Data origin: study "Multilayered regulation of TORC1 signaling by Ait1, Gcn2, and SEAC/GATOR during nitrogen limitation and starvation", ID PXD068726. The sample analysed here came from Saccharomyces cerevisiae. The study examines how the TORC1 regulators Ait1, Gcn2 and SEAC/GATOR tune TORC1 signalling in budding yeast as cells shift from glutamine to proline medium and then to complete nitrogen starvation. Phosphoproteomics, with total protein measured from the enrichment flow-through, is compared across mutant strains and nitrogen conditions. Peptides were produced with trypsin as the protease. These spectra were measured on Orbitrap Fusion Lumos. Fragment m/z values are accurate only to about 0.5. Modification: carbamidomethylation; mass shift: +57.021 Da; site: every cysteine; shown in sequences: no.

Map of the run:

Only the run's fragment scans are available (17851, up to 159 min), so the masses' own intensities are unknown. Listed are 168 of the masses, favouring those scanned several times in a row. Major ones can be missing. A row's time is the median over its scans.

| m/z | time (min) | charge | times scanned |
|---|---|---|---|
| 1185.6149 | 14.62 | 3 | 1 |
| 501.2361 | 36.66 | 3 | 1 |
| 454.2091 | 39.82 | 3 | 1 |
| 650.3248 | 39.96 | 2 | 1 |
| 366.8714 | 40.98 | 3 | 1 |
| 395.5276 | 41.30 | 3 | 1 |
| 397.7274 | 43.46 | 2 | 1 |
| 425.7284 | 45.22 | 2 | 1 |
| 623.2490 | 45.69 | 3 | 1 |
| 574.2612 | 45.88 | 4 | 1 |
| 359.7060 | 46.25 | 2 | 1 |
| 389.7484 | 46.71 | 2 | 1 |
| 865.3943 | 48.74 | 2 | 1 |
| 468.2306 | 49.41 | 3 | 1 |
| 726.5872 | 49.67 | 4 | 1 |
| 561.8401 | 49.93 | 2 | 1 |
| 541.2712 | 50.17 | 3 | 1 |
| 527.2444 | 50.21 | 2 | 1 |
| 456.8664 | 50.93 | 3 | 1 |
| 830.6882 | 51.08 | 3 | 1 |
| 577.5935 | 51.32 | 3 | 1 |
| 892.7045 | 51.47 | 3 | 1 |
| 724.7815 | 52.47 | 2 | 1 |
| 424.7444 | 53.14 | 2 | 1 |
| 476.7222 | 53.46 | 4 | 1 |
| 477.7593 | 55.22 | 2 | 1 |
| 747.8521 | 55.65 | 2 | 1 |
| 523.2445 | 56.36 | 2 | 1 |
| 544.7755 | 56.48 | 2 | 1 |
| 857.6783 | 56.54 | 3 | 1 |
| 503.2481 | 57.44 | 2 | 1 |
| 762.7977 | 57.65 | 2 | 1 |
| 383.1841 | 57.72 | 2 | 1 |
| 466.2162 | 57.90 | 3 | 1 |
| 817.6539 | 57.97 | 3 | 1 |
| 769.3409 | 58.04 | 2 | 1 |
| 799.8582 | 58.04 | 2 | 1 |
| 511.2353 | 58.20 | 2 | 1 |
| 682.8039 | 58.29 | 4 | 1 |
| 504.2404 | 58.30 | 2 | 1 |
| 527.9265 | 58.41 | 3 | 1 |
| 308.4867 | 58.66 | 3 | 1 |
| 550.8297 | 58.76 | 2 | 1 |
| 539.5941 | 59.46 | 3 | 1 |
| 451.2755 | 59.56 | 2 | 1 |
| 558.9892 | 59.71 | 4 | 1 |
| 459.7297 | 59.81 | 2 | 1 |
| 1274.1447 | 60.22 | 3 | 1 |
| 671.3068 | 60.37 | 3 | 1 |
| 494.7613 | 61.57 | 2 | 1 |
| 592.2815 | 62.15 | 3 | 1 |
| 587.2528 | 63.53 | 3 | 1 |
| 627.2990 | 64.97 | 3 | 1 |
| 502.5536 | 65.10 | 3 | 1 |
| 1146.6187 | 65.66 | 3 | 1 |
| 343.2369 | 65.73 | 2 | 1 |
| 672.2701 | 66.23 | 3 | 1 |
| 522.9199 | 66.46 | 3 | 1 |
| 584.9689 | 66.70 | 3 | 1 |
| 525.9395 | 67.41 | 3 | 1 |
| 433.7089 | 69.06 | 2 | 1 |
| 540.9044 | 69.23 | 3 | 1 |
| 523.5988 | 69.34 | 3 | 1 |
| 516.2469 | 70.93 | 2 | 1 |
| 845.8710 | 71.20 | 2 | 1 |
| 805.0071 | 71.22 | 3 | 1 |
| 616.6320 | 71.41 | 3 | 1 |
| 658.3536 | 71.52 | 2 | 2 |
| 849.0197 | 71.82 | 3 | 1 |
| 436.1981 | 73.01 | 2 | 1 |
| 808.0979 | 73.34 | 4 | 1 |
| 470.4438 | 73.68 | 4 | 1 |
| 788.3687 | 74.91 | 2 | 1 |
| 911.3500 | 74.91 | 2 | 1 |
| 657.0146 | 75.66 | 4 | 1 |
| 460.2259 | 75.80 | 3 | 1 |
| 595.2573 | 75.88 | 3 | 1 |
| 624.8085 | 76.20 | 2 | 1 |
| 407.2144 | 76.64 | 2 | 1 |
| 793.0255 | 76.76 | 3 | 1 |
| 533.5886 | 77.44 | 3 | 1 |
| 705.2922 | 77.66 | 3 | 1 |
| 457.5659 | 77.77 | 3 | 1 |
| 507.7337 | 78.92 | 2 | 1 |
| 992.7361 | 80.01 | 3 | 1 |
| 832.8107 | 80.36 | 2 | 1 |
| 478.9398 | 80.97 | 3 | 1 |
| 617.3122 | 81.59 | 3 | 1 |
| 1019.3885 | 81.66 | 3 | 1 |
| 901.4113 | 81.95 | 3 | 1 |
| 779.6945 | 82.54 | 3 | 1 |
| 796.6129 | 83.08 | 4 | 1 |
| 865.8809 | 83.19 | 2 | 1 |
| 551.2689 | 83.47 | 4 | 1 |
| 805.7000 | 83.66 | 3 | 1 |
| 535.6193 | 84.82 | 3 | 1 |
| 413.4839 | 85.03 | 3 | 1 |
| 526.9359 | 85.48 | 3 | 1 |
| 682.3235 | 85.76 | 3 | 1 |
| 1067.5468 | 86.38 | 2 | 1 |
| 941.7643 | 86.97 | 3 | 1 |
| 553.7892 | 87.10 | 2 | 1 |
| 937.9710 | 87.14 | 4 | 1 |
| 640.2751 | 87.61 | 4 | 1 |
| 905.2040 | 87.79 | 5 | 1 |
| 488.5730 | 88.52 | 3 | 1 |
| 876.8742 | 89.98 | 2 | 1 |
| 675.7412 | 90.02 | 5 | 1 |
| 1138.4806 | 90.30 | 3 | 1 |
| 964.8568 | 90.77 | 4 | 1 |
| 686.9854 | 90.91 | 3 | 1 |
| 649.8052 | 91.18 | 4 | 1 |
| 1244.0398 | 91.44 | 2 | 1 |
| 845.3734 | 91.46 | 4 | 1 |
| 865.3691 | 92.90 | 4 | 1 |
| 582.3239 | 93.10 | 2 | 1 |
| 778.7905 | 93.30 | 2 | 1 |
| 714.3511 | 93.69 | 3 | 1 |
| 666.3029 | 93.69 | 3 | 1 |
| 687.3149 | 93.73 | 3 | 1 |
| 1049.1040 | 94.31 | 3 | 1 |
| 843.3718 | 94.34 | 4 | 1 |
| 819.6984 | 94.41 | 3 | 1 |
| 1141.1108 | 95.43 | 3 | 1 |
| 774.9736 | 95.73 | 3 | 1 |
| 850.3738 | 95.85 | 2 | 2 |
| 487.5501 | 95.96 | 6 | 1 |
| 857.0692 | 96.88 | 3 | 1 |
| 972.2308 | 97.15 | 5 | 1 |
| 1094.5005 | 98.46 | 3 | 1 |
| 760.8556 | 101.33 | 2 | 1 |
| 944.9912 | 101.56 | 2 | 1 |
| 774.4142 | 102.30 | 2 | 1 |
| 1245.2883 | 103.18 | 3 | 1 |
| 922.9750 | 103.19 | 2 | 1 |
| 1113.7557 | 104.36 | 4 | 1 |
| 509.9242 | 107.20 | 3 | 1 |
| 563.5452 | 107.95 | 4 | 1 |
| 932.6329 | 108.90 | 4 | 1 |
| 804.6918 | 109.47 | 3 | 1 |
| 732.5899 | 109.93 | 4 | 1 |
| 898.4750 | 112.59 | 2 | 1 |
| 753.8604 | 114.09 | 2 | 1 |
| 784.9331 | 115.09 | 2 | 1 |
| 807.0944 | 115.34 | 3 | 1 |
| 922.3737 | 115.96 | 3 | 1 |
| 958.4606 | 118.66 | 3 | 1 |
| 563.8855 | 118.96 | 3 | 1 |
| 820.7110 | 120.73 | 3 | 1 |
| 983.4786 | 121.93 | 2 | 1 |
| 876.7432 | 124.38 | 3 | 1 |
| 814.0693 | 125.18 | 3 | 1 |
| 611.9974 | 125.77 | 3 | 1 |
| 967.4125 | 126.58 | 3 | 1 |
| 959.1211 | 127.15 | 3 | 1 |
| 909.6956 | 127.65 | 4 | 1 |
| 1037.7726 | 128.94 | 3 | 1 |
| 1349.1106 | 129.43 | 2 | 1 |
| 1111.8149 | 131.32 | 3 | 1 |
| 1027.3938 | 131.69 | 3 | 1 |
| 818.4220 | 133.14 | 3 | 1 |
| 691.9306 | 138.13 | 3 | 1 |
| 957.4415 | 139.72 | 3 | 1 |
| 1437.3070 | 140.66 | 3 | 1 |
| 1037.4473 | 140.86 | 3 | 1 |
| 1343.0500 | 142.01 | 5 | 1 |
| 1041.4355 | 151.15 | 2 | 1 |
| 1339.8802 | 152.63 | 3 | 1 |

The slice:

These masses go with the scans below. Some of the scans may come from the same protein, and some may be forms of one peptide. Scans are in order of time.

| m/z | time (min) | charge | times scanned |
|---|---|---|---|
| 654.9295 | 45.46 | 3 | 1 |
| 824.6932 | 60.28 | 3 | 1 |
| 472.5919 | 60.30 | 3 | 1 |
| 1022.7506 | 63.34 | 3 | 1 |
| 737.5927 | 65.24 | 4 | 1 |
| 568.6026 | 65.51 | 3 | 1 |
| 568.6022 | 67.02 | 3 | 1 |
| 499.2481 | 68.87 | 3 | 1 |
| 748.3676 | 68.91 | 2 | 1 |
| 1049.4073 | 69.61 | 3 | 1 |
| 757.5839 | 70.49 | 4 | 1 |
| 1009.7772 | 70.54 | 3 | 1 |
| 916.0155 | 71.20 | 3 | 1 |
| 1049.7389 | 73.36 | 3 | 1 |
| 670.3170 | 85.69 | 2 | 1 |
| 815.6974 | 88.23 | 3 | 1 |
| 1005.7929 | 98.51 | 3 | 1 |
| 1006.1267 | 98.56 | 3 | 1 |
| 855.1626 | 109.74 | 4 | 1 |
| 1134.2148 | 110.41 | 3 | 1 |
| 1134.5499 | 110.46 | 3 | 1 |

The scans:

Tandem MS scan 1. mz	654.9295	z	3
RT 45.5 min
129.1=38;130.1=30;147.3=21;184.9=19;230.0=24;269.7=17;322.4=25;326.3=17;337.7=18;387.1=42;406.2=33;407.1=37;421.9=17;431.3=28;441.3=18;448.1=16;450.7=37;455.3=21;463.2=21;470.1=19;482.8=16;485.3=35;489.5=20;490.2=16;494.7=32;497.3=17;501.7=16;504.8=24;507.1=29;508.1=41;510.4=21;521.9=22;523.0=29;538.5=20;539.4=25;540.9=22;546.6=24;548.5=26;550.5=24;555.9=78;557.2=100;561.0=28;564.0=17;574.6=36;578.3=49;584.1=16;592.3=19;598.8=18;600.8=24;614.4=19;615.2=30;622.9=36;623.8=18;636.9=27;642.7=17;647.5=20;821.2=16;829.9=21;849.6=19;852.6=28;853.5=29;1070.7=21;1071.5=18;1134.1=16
Top hit: KT[Phospho]PTQEEGCNCATDSGK
Certainty: 50%
Lower-ranked matches: KTPT[Phospho]QEEGCNCATDSGK, 45%
Interpreted peaks, taking the likeliest candidate: 129.1 (y1-H2O), 269.7 (b5-H3PO4 2+), 406.2 (y4), 407.1 (b3), 490.2 (b4-H2O or y5-NH3), 508.1 (b4), 555.9 (b9 2+), 578.3 (y6)

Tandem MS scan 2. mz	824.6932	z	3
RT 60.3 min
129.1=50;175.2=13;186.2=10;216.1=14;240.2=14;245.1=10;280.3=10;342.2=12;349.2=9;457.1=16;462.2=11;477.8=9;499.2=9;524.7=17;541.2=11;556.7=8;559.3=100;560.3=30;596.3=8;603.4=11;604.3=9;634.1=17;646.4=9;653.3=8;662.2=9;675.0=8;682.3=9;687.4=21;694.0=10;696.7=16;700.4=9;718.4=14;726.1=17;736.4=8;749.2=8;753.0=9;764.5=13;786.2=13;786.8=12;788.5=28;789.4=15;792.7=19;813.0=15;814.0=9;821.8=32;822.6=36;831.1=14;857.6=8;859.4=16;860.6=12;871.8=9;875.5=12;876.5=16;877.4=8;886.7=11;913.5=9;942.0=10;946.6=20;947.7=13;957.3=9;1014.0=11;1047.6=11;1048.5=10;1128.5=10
Top hit: EDDDEKPQS[Phospho]GDETSATKPLSSR
Certainty: 98%
Interpreted peaks: 175.2 (y1), 245.1 (b2 or y2-NH3), 280.3 (y5 2+), 349.2 (y3), 457.1 (b4-H2O), 462.2 (y4), 559.3 (y5), 560.3 (y5 iso1), 646.4 (y12 2+), 675.0 (y13 2+), 687.4 (y6), 788.5 (y7), 789.4 (y7 iso1), 822.6 (y15 2+), 859.4 (y8), 946.6 (y9), 947.7 (y9 iso1), 957.3 (b8 or b17 2+), 1047.6 (y10)

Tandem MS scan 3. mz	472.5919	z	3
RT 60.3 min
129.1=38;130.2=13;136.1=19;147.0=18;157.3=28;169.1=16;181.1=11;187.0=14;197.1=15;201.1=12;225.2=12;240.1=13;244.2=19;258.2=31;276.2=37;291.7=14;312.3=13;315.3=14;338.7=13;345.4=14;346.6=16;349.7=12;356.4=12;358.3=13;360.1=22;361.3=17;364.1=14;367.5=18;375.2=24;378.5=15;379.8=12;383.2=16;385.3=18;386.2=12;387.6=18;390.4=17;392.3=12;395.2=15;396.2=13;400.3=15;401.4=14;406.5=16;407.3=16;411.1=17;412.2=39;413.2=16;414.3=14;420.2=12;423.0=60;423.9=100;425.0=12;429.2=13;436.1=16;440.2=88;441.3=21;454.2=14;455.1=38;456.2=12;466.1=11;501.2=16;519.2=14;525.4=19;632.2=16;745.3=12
Top hit: RSPVIGSSLENEK
Certainty: 99%
Interpreted peaks: 129.1 (a1 or y1-H2O), 147.0 (y1), 244.2 (b2), 276.2 (y2), 390.4 (y3), 440.2 (b4), 441.3 (b4 iso1), 519.2 (y4), 632.2 (y5)

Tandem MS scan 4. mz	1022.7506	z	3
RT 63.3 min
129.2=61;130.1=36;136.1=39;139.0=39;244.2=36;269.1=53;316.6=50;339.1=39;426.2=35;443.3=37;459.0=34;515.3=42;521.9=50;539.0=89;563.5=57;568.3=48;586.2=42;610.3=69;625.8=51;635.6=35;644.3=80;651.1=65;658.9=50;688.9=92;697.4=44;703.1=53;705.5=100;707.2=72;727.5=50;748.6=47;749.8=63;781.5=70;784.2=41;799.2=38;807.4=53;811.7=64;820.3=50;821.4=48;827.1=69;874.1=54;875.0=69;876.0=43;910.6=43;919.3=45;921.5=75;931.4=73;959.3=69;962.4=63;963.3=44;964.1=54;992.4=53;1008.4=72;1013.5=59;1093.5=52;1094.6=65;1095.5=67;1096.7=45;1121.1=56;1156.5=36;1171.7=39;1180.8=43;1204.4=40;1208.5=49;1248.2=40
Top hit: DERNEYGSGSGNGSGSGSCDTATNDSDLEK
Certainty: 90%
Interpreted peaks: 136.1 (imm(Y)), 515.3 (b4), 644.3 (b5), 807.4 (b6), 820.3 (y7), 921.5 (y8), 992.4 (y9), 1008.4 (b9), 1093.5 (y10), 1095.5 (b10), 1096.7 (b10 iso1), 1208.5 (y11)

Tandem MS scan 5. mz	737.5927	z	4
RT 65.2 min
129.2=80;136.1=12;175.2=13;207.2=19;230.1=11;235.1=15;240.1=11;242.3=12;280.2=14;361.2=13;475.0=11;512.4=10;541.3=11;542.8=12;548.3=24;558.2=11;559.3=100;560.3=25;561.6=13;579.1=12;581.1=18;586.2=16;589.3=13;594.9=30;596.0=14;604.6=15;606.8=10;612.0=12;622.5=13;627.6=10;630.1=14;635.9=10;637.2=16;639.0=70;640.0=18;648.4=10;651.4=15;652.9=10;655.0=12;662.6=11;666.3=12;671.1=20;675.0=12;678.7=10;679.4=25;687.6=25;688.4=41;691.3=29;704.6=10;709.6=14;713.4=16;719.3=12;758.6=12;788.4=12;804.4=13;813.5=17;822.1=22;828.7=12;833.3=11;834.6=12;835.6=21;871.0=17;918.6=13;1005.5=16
Compared with scan 2, the neutral mass is about 475.28 Da heavier. Recurring here: scan 2's y1, y5, y6, y7 and y13 2+.
Top hit: AYIKEDDDEKPQS[Phospho]GDETSATKPLSSR
Certainty: 70%
Lower-ranked matches: AYIKEDDDEKPQSGDETS[Phospho]ATKPLSSR, 15%; AYIKEDDDEKPQSGDET[Phospho]SATKPLSSR, 10%
Interpreted peaks, taking the likeliest candidate: 136.1 (imm(Y)), 175.2 (y1), 207.2 (a2), 235.1 (b2), 559.3 (y5), 560.3 (y5 iso1), 604.6 (b10 2+), 652.9 (b11 2+), 675.0 (y13 2+), 687.6 (y6), 688.4 (b19-H3PO4 3+), 709.6 (y14-H3PO4 2+), 713.4 (precursor-H3PO4 4+), 758.6 (y14 2+), 788.4 (y7), 835.6 (b7), 871.0 (y16 2+)

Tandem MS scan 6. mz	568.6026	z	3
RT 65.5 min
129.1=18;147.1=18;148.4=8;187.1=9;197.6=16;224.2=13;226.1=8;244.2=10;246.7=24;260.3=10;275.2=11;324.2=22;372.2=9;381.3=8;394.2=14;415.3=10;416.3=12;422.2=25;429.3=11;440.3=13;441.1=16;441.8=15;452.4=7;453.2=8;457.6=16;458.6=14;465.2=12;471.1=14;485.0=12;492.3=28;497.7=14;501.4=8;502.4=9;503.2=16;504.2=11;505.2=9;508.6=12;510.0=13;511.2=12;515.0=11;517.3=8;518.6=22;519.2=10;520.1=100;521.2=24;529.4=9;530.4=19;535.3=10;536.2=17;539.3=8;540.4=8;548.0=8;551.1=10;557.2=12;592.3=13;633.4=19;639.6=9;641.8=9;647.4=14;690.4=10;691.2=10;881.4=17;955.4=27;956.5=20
Top hit: RS[Phospho]PVIGSS[Phospho]LENEKK
Certainty: 65%
Lower-ranked matches: RS[Phospho]PVIGS[Phospho]SLENEKK, 30%
Interpreted peaks, taking the likeliest candidate: 129.1 (a1 or y1-H2O), 147.1 (y1), 226.1 (b2-H3PO4), 275.2 (y2), 324.2 (b2), 415.3 (y7-H3PO4 2+), 422.2 (b4-H3PO4), 492.3 (a4), 501.4 (y4-NH3), 503.2 (b4-NH3), 520.1 (b13 3+ or b4), 529.4 (b9 2+), 633.4 (b5), 647.4 (y5), 690.4 (b6), 691.2 (y12 2+)

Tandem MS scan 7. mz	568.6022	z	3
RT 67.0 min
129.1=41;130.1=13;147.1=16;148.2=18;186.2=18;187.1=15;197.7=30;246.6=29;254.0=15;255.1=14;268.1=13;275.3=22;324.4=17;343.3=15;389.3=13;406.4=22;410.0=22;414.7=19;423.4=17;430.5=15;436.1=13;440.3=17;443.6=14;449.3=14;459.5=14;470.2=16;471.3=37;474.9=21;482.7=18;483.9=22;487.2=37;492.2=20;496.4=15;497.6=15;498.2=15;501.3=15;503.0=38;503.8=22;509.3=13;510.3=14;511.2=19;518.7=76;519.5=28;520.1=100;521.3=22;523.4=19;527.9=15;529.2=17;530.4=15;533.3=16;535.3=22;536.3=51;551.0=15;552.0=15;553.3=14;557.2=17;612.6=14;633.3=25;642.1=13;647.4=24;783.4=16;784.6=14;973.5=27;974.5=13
Top hit: RS[Phospho]PVIGSS[Phospho]LENEKK
Certainty: 70%
Lower-ranked matches: RS[Phospho]PVIGS[Phospho]SLENEKK, 30%
Interpreted peaks, taking the likeliest candidate: 129.1 (a1 or y1-H2O), 147.1 (y1), 275.3 (y2), 389.3 (b7 2+), 487.2 (y9-H3PO4 2+ or b13-H3PO4 3+), 520.1 (b4 or b13 3+), 535.3 (b5-H3PO4), 536.3 (precursor-H3PO4 3+), 633.3 (b5), 647.4 (y5), 973.5 (y9-H3PO4), 974.5 (y9-H3PO4 iso1)

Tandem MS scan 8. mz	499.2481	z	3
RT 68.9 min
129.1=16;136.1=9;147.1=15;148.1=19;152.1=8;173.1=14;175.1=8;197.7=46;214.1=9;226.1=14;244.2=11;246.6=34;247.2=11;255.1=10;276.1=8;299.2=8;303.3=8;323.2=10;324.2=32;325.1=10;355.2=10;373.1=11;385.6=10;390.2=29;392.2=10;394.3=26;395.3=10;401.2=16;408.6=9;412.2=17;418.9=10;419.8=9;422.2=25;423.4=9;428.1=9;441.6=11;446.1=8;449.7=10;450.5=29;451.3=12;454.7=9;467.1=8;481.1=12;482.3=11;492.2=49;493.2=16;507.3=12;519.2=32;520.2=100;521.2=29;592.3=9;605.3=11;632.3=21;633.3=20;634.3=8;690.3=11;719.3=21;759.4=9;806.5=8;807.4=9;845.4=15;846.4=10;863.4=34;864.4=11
Relative to scan 3, this peptide measures about 79.97 Da heavier. The peaks in common include scan 3's y1, y2, y3, y4 and y5. Moved by the same mass: scan 3's b2 to 324.2, b4 to 520.2.
Top hit: RS[Phospho]PVIGSSLENEK
Certainty: 99%
Interpreted peaks: 129.1 (a1 or y1-H2O), 147.1 (y1), 226.1 (b2-H3PO4), 276.1 (y2), 323.2 (b3-H3PO4), 324.2 (b2), 390.2 (y3), 422.2 (b4-H3PO4), 492.2 (a4), 519.2 (y4), 520.2 (b4), 521.2 (b4 iso1), 592.3 (b6-H3PO4), 605.3 (a5), 632.3 (y5), 690.3 (b6), 719.3 (y6), 806.5 (y7), 863.4 (y8)

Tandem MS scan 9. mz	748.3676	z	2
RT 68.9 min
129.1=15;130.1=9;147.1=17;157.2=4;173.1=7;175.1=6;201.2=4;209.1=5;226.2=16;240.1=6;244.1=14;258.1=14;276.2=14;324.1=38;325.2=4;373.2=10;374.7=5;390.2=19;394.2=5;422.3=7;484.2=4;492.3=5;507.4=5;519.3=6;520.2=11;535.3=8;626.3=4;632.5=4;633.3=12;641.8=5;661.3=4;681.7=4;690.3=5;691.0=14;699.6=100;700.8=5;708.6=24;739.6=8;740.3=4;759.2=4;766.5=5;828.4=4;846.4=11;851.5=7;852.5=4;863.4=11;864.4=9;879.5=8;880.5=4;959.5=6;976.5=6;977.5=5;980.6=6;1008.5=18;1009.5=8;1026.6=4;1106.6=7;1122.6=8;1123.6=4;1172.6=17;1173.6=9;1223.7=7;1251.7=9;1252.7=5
Same neutral mass as scan 8, in a different charge state and at about the same time. The peaks in common include that scan's b4, b6, y1, y2, y3, y4, y5 and y8.
Top hit: RS[Phospho]PVIGSSLENEK
Certainty: 99%
Interpreted peaks: 129.1 (a1 or y1-H2O), 147.1 (y1), 226.2 (b2-H3PO4), 258.1 (y2-H2O), 276.2 (y2), 324.1 (b2), 373.2 (y3-NH3), 390.2 (y3), 422.3 (b4-H3PO4), 492.3 (a4), 519.3 (y4), 520.2 (b4), 535.3 (b5-H3PO4), 626.3 (b12-H3PO4 2+), 632.5 (y5), 633.3 (b5), 690.3 (b6), 699.6 (precursor-H3PO4 2+), 766.5 (b8-H3PO4), 846.4 (b8-H2O or y8-NH3), 863.4 (y8), 864.4 (b8), 879.5 (b9-H3PO4), 880.5 (b9-H3PO4 iso1), 976.5 (y9), 977.5 (b9), 1008.5 (b10-H3PO4), 1009.5 (b10-H3PO4 iso1), 1106.6 (b10), 1122.6 (b11-H3PO4), 1123.6 (b11-H3PO4 iso1), 1172.6 (y11), 1173.6 (y11 iso1), 1251.7 (b12-H3PO4), 1252.7 (b12-H3PO4 iso1)

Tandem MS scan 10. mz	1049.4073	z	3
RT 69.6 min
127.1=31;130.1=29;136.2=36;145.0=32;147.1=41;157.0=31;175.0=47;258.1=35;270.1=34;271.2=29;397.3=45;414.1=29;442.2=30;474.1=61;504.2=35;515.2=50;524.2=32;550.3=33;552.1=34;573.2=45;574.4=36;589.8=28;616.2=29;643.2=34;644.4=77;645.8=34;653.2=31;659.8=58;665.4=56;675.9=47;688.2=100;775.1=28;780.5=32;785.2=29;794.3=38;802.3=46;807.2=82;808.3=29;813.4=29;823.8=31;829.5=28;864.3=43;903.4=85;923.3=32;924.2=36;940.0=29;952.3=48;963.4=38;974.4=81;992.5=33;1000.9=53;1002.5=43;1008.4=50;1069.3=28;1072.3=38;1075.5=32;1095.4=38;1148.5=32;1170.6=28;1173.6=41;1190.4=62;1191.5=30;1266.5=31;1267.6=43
Relative to scan 4, the neutral mass is about 79.97 Da heavier. The peaks in common include that scan's b4, b6, b9 and b10. Moved by the same mass: scan 4's y9 to 1072.3, y10 to 1173.6.
Top hit: DERNEYGSGSGNGSGSGSCDTATNDS[Phospho]DLEK
Certainty: 98%
Interpreted peaks: 130.1 (y1-NH3), 136.2 (imm(Y)), 147.1 (y1), 258.1 (b4 2+), 504.2 (y4), 515.2 (b4), 616.2 (a5), 802.3 (y7-H3PO4), 807.2 (b6), 808.3 (b6 iso1), 864.3 (b7), 903.4 (y8-H3PO4), 1008.4 (b9), 1072.3 (y9), 1075.5 (y10-H3PO4), 1095.4 (b10), 1170.6 (y24 2+), 1173.6 (y10), 1266.5 (b12)

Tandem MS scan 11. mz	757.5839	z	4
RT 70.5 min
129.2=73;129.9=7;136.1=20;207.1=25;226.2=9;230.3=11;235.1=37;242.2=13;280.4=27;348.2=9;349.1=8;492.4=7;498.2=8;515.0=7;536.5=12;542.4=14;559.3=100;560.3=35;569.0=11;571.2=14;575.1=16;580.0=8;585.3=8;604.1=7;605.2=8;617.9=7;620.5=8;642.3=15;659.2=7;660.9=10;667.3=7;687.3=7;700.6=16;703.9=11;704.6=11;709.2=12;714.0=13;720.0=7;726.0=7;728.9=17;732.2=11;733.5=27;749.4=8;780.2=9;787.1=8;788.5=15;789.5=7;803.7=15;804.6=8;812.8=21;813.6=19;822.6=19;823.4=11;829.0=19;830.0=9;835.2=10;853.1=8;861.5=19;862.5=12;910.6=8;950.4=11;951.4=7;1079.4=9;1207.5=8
Top hit: AYIKEDDDEKPQS[Phospho]GDETS[Phospho]ATKPLSSR
Certainty: 45%
Lower-ranked matches: AYIKEDDDEKPQS[Phospho]GDET[Phospho]SATKPLSSR, 35%; AYIKEDDDEKPQSGDET[Phospho]S[Phospho]ATKPLSSR, 10%
Interpreted peaks, taking the likeliest candidate: 136.1 (imm(Y)), 207.1 (a2), 235.1 (b2), 280.4 (y5 2+), 348.2 (b3), 559.3 (y5), 560.3 (y5 iso1), 580.0 (y11-H3PO4 2+), 605.2 (b5), 617.9 (y17-H3PO4 3+), 687.3 (y6), 733.5 (precursor-H3PO4 4+), 749.4 (y14-H3PO4 2+), 780.2 (b14-H3PO4 2+), 788.5 (y7), 789.5 (y7 iso1), 829.0 (b14 2+), 835.2 (b7), 950.4 (b8), 951.4 (b8 iso1), 1079.4 (b9), 1207.5 (b10)

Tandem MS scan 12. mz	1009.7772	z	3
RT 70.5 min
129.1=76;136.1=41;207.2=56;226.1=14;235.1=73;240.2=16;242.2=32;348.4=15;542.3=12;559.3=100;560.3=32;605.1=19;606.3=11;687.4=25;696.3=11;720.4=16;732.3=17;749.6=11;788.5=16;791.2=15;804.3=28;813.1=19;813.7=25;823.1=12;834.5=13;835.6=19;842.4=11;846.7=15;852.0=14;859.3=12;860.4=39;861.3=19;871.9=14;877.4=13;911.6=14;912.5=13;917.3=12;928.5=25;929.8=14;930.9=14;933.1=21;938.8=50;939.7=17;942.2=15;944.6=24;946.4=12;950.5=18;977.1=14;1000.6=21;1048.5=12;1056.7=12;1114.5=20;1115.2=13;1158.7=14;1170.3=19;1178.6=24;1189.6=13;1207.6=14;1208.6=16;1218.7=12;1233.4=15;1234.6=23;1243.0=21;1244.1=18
Relative to scan 2, this peptide measures about 555.25 Da heavier. Shared peaks include scan 2's y5, y6 and y7.
Top hit: AYIKEDDDEKPQS[Phospho]GDET[Phospho]SATKPLSSR
Certainty: 55%
Lower-ranked matches: AYIKEDDDEKPQS[Phospho]GDETS[Phospho]ATKPLSSR, 40%
Interpreted peaks, taking the likeliest candidate: 136.1 (imm(Y)), 207.2 (a2), 235.1 (b2), 348.4 (b3), 542.3 (y5-NH3), 559.3 (y5), 560.3 (y5 iso1), 687.4 (y6), 720.4 (b6), 788.5 (y7), 877.4 (b15-H2O 2+), 928.5 (y9-H2O), 950.5 (b8), 977.1 (precursor-H3PO4 3+), 1158.7 (y11-H3PO4), 1189.6 (b10-H2O), 1207.6 (b10), 1234.6 (b22-H3PO4 2+)

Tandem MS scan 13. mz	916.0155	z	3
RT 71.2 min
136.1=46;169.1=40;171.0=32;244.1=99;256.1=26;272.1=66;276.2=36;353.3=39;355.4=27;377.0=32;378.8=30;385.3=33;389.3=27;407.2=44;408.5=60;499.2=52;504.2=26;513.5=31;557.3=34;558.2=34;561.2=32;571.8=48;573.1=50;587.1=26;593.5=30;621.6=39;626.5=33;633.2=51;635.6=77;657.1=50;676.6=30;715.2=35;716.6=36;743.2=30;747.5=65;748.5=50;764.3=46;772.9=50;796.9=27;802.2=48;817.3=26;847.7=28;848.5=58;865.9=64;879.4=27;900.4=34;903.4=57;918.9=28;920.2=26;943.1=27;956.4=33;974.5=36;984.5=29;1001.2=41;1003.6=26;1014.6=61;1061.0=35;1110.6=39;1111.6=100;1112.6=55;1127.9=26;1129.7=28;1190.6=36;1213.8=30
Top hit: NEYGSGSGNGSGSGSCDTATNDS[Phospho]DLEK
Certainty: 98%
Interpreted peaks: 136.1 (imm(Y)), 244.1 (b2), 276.2 (y2), 389.3 (y3), 407.2 (b3), 504.2 (y4), 573.1 (y5-H3PO4), 587.1 (y10 2+), 796.9 (y14 2+), 802.2 (y7-H3PO4), 900.4 (y7), 974.5 (y9-H3PO4), 1001.2 (y8)

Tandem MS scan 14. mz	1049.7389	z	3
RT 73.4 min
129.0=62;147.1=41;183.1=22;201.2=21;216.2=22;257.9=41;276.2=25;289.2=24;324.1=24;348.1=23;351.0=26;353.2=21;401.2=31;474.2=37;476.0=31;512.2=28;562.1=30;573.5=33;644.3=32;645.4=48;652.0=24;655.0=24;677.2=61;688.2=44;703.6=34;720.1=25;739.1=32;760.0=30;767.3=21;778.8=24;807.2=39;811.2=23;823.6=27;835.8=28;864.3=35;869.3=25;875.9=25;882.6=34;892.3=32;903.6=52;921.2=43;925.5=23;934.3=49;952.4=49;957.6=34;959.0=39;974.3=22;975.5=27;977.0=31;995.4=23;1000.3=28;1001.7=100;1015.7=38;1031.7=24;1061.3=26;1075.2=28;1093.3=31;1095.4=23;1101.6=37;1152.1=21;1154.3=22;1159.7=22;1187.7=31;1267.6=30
Top hit: DERNEYGSGSGNGSGSGSCDTATNDS[Phospho]DLEK isolated at M+1
Certainty: 75%
Lower-ranked matches: DERNEYGSGSGNGS[Phospho]GSGSCDTATNDSDLEK isolated at M+1, 5%; DERNEYGSGSGNGSGSGS[Phospho]CDTATNDSDLEK isolated at M+1, 5%
Interpreted peaks, taking the likeliest candidate: 129.0 (y1-H2O), 147.1 (y1), 201.2 (b3 2+), 276.2 (y2), 401.2 (b3), 644.3 (b5), 688.2 (y6-H3PO4), 807.2 (b6), 864.3 (b7), 974.3 (y9-H3PO4), 1095.4 (b10), 1267.6 (y26-H3PO4 2+)

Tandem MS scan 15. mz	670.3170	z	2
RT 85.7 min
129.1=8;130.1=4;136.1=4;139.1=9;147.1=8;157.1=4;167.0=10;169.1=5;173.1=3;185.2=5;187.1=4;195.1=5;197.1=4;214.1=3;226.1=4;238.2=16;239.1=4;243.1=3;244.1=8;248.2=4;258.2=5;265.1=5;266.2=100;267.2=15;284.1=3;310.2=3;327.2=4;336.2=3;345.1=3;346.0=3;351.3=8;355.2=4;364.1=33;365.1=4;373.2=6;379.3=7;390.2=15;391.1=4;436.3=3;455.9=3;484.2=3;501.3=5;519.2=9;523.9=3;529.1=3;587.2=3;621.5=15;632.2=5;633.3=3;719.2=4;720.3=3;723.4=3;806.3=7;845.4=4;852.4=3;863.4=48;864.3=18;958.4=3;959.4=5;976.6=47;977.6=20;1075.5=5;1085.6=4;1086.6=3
Against scan 9, this peptide measures about 156.10 Da lighter. Shared peaks include scan 9's y1, y3, y4, y5, y8 and y9. Moved by the same mass: scan 9's b4 to 364.1 (b3 here).
Top hit: S[Phospho]PVIGSSLENEK
Certainty: 99%
Interpreted peaks: 129.1 (y1-H2O), 147.1 (y1), 167.0 (b2-H3PO4), 258.2 (y2-H2O), 265.1 (b2), 266.2 (b3-H3PO4), 336.2 (a3), 351.3 (y6-H2O 2+), 364.1 (b3), 365.1 (b3 iso1), 373.2 (y3-NH3), 379.3 (b4-H3PO4), 390.2 (y3), 391.1 (y3 iso1), 436.3 (b5-H3PO4), 501.3 (y4-H2O), 519.2 (y4), 621.5 (precursor-H3PO4 2+), 632.2 (y5), 633.3 (y5 iso1), 723.4 (b8-H3PO4), 806.3 (y7), 845.4 (y8-H2O), 852.4 (b9-H3PO4), 863.4 (y8), 864.3 (y8 iso1), 958.4 (y9-H2O), 959.4 (y9-NH3), 976.6 (y9), 977.6 (y9 iso1), 1075.5 (y10)

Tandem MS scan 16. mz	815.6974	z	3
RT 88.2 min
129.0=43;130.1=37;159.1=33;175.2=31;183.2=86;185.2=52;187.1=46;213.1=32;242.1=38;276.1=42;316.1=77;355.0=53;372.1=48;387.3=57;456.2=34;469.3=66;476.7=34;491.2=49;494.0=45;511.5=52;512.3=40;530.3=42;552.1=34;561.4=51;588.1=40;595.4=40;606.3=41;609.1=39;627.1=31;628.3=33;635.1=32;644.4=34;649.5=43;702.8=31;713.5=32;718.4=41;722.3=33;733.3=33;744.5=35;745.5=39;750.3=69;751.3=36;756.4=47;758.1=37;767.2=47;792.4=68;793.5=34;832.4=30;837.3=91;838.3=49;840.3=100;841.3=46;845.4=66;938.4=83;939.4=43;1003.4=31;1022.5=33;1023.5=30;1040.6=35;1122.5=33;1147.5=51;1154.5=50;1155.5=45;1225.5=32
Top hit: HPEPS[Phospho]PDPIAVADTTSGSDQSTR
Certainty: 99%
Interpreted peaks: 175.2 (y1), 276.1 (y2), 469.3 (b8 2+), 476.7 (b9-H3PO4 2+), 491.2 (y4), 606.3 (y5), 628.3 (b5), 750.3 (y7), 751.3 (y7 iso1), 837.3 (y8), 838.3 (y8 iso1), 840.3 (b7), 841.3 (b7 iso1), 938.4 (y9), 939.4 (y9 iso1), 1154.5 (y11 or y22 2+), 1225.5 (y12)

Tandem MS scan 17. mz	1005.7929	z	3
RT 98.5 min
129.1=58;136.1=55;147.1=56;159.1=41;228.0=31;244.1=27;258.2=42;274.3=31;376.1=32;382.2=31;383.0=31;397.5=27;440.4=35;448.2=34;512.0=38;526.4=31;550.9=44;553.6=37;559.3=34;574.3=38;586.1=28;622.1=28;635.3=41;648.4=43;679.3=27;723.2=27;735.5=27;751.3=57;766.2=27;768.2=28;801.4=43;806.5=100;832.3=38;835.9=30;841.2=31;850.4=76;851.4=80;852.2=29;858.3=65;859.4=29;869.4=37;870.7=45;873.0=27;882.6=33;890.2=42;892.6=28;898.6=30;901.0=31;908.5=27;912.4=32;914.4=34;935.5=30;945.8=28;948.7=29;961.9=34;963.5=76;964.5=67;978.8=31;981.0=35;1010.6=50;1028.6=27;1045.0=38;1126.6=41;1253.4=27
Top hit: KVAASET[Phospho]FTATSEDDQQYIVESSEATK
Certainty: 25%
Lower-ranked matches: KVAASETFTATS[Phospho]EDDQQYIVESSEATK, 20%; KVAASETFTAT[Phospho]SEDDQQYIVESSEATK, 20%; KVAAS[Phospho]ETFTATSEDDQQYIVESSEATK, 15%
Interpreted peaks, taking the likeliest candidate: 129.1 (y1-H2O), 136.1 (imm(Y)), 147.1 (y1), 448.2 (y4), 622.1 (y6), 751.3 (y7), 768.2 (b15-H3PO4 2+), 850.4 (y8), 914.4 (b8), 945.8 (b17 2+), 963.5 (y9), 1126.6 (y10)

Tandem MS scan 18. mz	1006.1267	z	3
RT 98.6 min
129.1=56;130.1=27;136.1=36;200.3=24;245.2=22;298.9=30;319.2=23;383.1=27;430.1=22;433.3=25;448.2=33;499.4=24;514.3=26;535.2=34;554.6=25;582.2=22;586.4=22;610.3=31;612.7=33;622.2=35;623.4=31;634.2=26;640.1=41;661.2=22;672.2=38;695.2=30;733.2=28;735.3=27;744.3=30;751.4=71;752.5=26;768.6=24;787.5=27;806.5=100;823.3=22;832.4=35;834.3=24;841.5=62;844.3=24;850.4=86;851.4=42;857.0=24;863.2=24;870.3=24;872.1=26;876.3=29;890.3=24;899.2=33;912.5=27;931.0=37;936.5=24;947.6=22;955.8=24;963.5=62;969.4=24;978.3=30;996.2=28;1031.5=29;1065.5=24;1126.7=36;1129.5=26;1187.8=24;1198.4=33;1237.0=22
Top hit: KVAASETFT[Phospho]ATSEDDQQYIVESSEATK isolated at M+1
Certainty: 40%
Lower-ranked matches: KVAASETFTATS[Phospho]EDDQQYIVESSEATK isolated at M+1, 20%; KVAASET[Phospho]FTATSEDDQQYIVESSEATK isolated at M+1, 20%; KVAASETFTAT[Phospho]SEDDQQYIVESSEATK isolated at M+1, 10%
Interpreted peaks, taking the likeliest candidate: 129.1 (y1-H2O), 136.1 (imm(Y)), 200.3 (a2), 319.2 (y3), 448.2 (y4), 535.2 (y5), 586.4 (b6), 622.2 (y6), 751.4 (y7), 752.5 (y7 iso1), 768.6 (b15-H3PO4 2+), 832.4 (b16-H3PO4 2+), 834.3 (b8), 850.4 (y8), 851.4 (y8 iso1), 936.5 (b17-H2O 2+), 963.5 (y9), 1126.7 (y10)

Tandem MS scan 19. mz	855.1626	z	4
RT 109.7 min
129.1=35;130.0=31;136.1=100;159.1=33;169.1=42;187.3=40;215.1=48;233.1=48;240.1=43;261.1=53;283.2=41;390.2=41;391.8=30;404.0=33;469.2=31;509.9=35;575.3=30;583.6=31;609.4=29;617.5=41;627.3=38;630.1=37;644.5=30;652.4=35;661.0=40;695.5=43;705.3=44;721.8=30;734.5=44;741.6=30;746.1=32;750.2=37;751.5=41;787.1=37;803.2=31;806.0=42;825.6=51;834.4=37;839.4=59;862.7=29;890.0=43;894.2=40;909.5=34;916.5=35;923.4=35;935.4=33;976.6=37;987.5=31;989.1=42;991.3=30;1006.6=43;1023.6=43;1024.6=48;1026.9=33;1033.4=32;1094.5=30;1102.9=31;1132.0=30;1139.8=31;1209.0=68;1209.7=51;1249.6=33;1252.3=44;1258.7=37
Top hit: no peptide assigned

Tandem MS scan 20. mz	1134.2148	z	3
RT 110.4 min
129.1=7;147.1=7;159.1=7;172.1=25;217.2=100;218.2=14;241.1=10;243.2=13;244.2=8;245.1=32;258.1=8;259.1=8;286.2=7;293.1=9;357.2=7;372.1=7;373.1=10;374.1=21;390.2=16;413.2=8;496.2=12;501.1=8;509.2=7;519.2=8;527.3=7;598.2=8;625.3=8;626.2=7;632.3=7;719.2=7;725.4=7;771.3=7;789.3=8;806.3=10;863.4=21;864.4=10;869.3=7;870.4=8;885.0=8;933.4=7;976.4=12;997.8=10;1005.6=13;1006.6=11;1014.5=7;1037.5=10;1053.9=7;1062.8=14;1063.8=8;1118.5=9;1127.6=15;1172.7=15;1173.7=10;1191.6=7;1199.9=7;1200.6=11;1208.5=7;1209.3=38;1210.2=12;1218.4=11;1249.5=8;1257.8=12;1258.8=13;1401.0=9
Relative to scan 8, the neutral mass is about 1904.90 Da heavier. Shared peaks include scan 8's y1, y3, y4, y5, y6, y7 and y8.
Top hit: MLEEGNNVYEIQDLEKRS[Phospho]PVIGSSLENEK
Certainty: 99%
Interpreted peaks: 129.1 (y1-H2O), 147.1 (y1), 217.2 (a2), 245.1 (b2), 258.1 (y2-H2O), 259.1 (y2-NH3), 372.1 (y3-H2O), 373.1 (y3-NH3), 374.1 (b3), 390.2 (y3), 519.2 (y4), 632.3 (y5), 719.2 (y6), 771.3 (b7-NH3), 789.3 (y7-NH3), 806.3 (y7), 863.4 (y8), 864.4 (y8 iso1), 869.3 (b8-H2O), 885.0 (y16-H3PO4 2+), 933.4 (y16 2+), 976.4 (y9), 1062.8 (y19-H3PO4 2+), 1172.7 (y11), 1173.7 (y11 iso1), 1208.5 (y21-H3PO4 2+), 1257.8 (y21 2+)

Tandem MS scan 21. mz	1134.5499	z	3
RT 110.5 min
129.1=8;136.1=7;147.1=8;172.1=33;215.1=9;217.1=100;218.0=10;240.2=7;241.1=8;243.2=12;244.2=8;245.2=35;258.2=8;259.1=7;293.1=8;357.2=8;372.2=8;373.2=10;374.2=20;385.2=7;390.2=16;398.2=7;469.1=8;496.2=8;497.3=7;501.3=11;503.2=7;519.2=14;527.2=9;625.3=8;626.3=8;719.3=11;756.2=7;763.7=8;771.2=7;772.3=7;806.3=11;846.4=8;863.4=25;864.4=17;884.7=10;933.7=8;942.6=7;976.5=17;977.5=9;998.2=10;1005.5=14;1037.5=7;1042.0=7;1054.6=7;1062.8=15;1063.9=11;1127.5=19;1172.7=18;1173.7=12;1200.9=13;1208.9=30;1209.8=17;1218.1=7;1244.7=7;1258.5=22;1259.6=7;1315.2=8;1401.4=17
Top hit: MLEEGNNVYEIQDLEKRS[Phospho]PVIGSSLENEK isolated at M+1
Certainty: 95%
Interpreted peaks: 129.1 (y1-H2O), 136.1 (imm(Y)), 147.1 (y1), 217.1 (a2), 245.2 (b2), 258.2 (y2-H2O), 372.2 (y3-H2O), 373.2 (y3-NH3), 374.2 (b3), 390.2 (y3), 501.3 (y4-H2O), 503.2 (b4), 519.2 (y4), 719.3 (y6), 763.7 (y14-H3PO4 2+), 771.2 (b7-NH3), 806.3 (y7), 846.4 (y8-NH3), 863.4 (y8), 864.4 (y8 iso1), 884.7 (y16-H3PO4 2+), 933.7 (y16 2+), 976.5 (y9), 977.5 (y9 iso1), 1062.8 (y19-H3PO4 2+), 1172.7 (y11), 1173.7 (y11 iso1), 1315.2 (y23-H3PO4 2+)

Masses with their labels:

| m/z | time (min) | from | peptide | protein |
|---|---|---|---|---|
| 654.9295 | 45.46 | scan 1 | KT[Phospho]PTQEEGCNCATDSGK (site uncertain) | CTR1 |
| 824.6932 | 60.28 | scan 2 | EDDDEKPQS[Phospho]GDETSATKPLSSR | GTT3 |
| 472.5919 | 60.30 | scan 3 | RSPVIGSSLENEK | FCY2 |
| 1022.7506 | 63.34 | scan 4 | DERNEYGSGSGNGSGSGSCDTATNDSDLEK | GTT3 |
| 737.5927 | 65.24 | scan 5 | AYIKEDDDEKPQS[Phospho]GDETSATKPLSSR (site uncertain) | GTT3 |
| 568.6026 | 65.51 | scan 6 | RS[Phospho]PVIGSS[Phospho]LENEKK (site uncertain) | FCY2 |
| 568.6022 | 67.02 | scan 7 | RS[Phospho]PVIGSS[Phospho]LENEKK (site uncertain) | FCY2 |
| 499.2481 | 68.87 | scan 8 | RS[Phospho]PVIGSSLENEK | FCY2 |
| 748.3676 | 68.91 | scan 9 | RS[Phospho]PVIGSSLENEK | FCY2 |
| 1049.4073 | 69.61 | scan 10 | DERNEYGSGSGNGSGSGSCDTATNDS[Phospho]DLEK | GTT3 |
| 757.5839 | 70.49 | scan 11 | AYIKEDDDEKPQS[Phospho]GDETS[Phospho]ATKPLSSR (site uncertain) | GTT3 |
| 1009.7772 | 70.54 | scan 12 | AYIKEDDDEKPQS[Phospho]GDET[Phospho]SATKPLSSR (site uncertain) | GTT3 |
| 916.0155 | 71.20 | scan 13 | NEYGSGSGNGSGSGSCDTATNDS[Phospho]DLEK | GTT3 |
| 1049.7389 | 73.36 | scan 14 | DERNEYGSGSGNGSGSGSCDTATNDS[Phospho]DLEK isolated at M+1 (site uncertain) | GTT3 |
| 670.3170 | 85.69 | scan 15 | S[Phospho]PVIGSSLENEK | FCY2 |
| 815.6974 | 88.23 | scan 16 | HPEPS[Phospho]PDPIAVADTTSGSDQSTR | CTR1 |
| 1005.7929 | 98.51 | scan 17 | KVAASET[Phospho]FTATSEDDQQYIVESSEATK (only a guess) | FCY2, if the peptide is right |
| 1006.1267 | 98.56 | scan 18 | KVAASETFT[Phospho]ATSEDDQQYIVESSEATK isolated at M+1 (site uncertain) | FCY2 |
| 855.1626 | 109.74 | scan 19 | unassigned | - |
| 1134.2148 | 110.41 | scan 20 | MLEEGNNVYEIQDLEKRS[Phospho]PVIGSSLENEK | FCY2 |
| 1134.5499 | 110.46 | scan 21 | MLEEGNNVYEIQDLEKRS[Phospho]PVIGSSLENEK isolated at M+1 | FCY2 |

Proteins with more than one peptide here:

- Scans 1 and 16: 2 peptides of Copper transport protein CTR1 (CTR1, P49573). These scans cover residues 315-337 and 355-371 of its 406 residues.
- Scans 2, 4, 5, 10, 11, 12, 13 and 14: 4 peptides of Glutathione transferase 3 (GTT3, P39996). These scans cover residues 74-129 of its 337 residues.
- Scans 3, 6, 7, 8, 9, 15, 18, 20 and 21: 5 peptides of Purine-cytosine permease FCY2 (FCY2, P17064). These scans cover residues 1-56 of its 533 residues. Scan 17 may belong here too.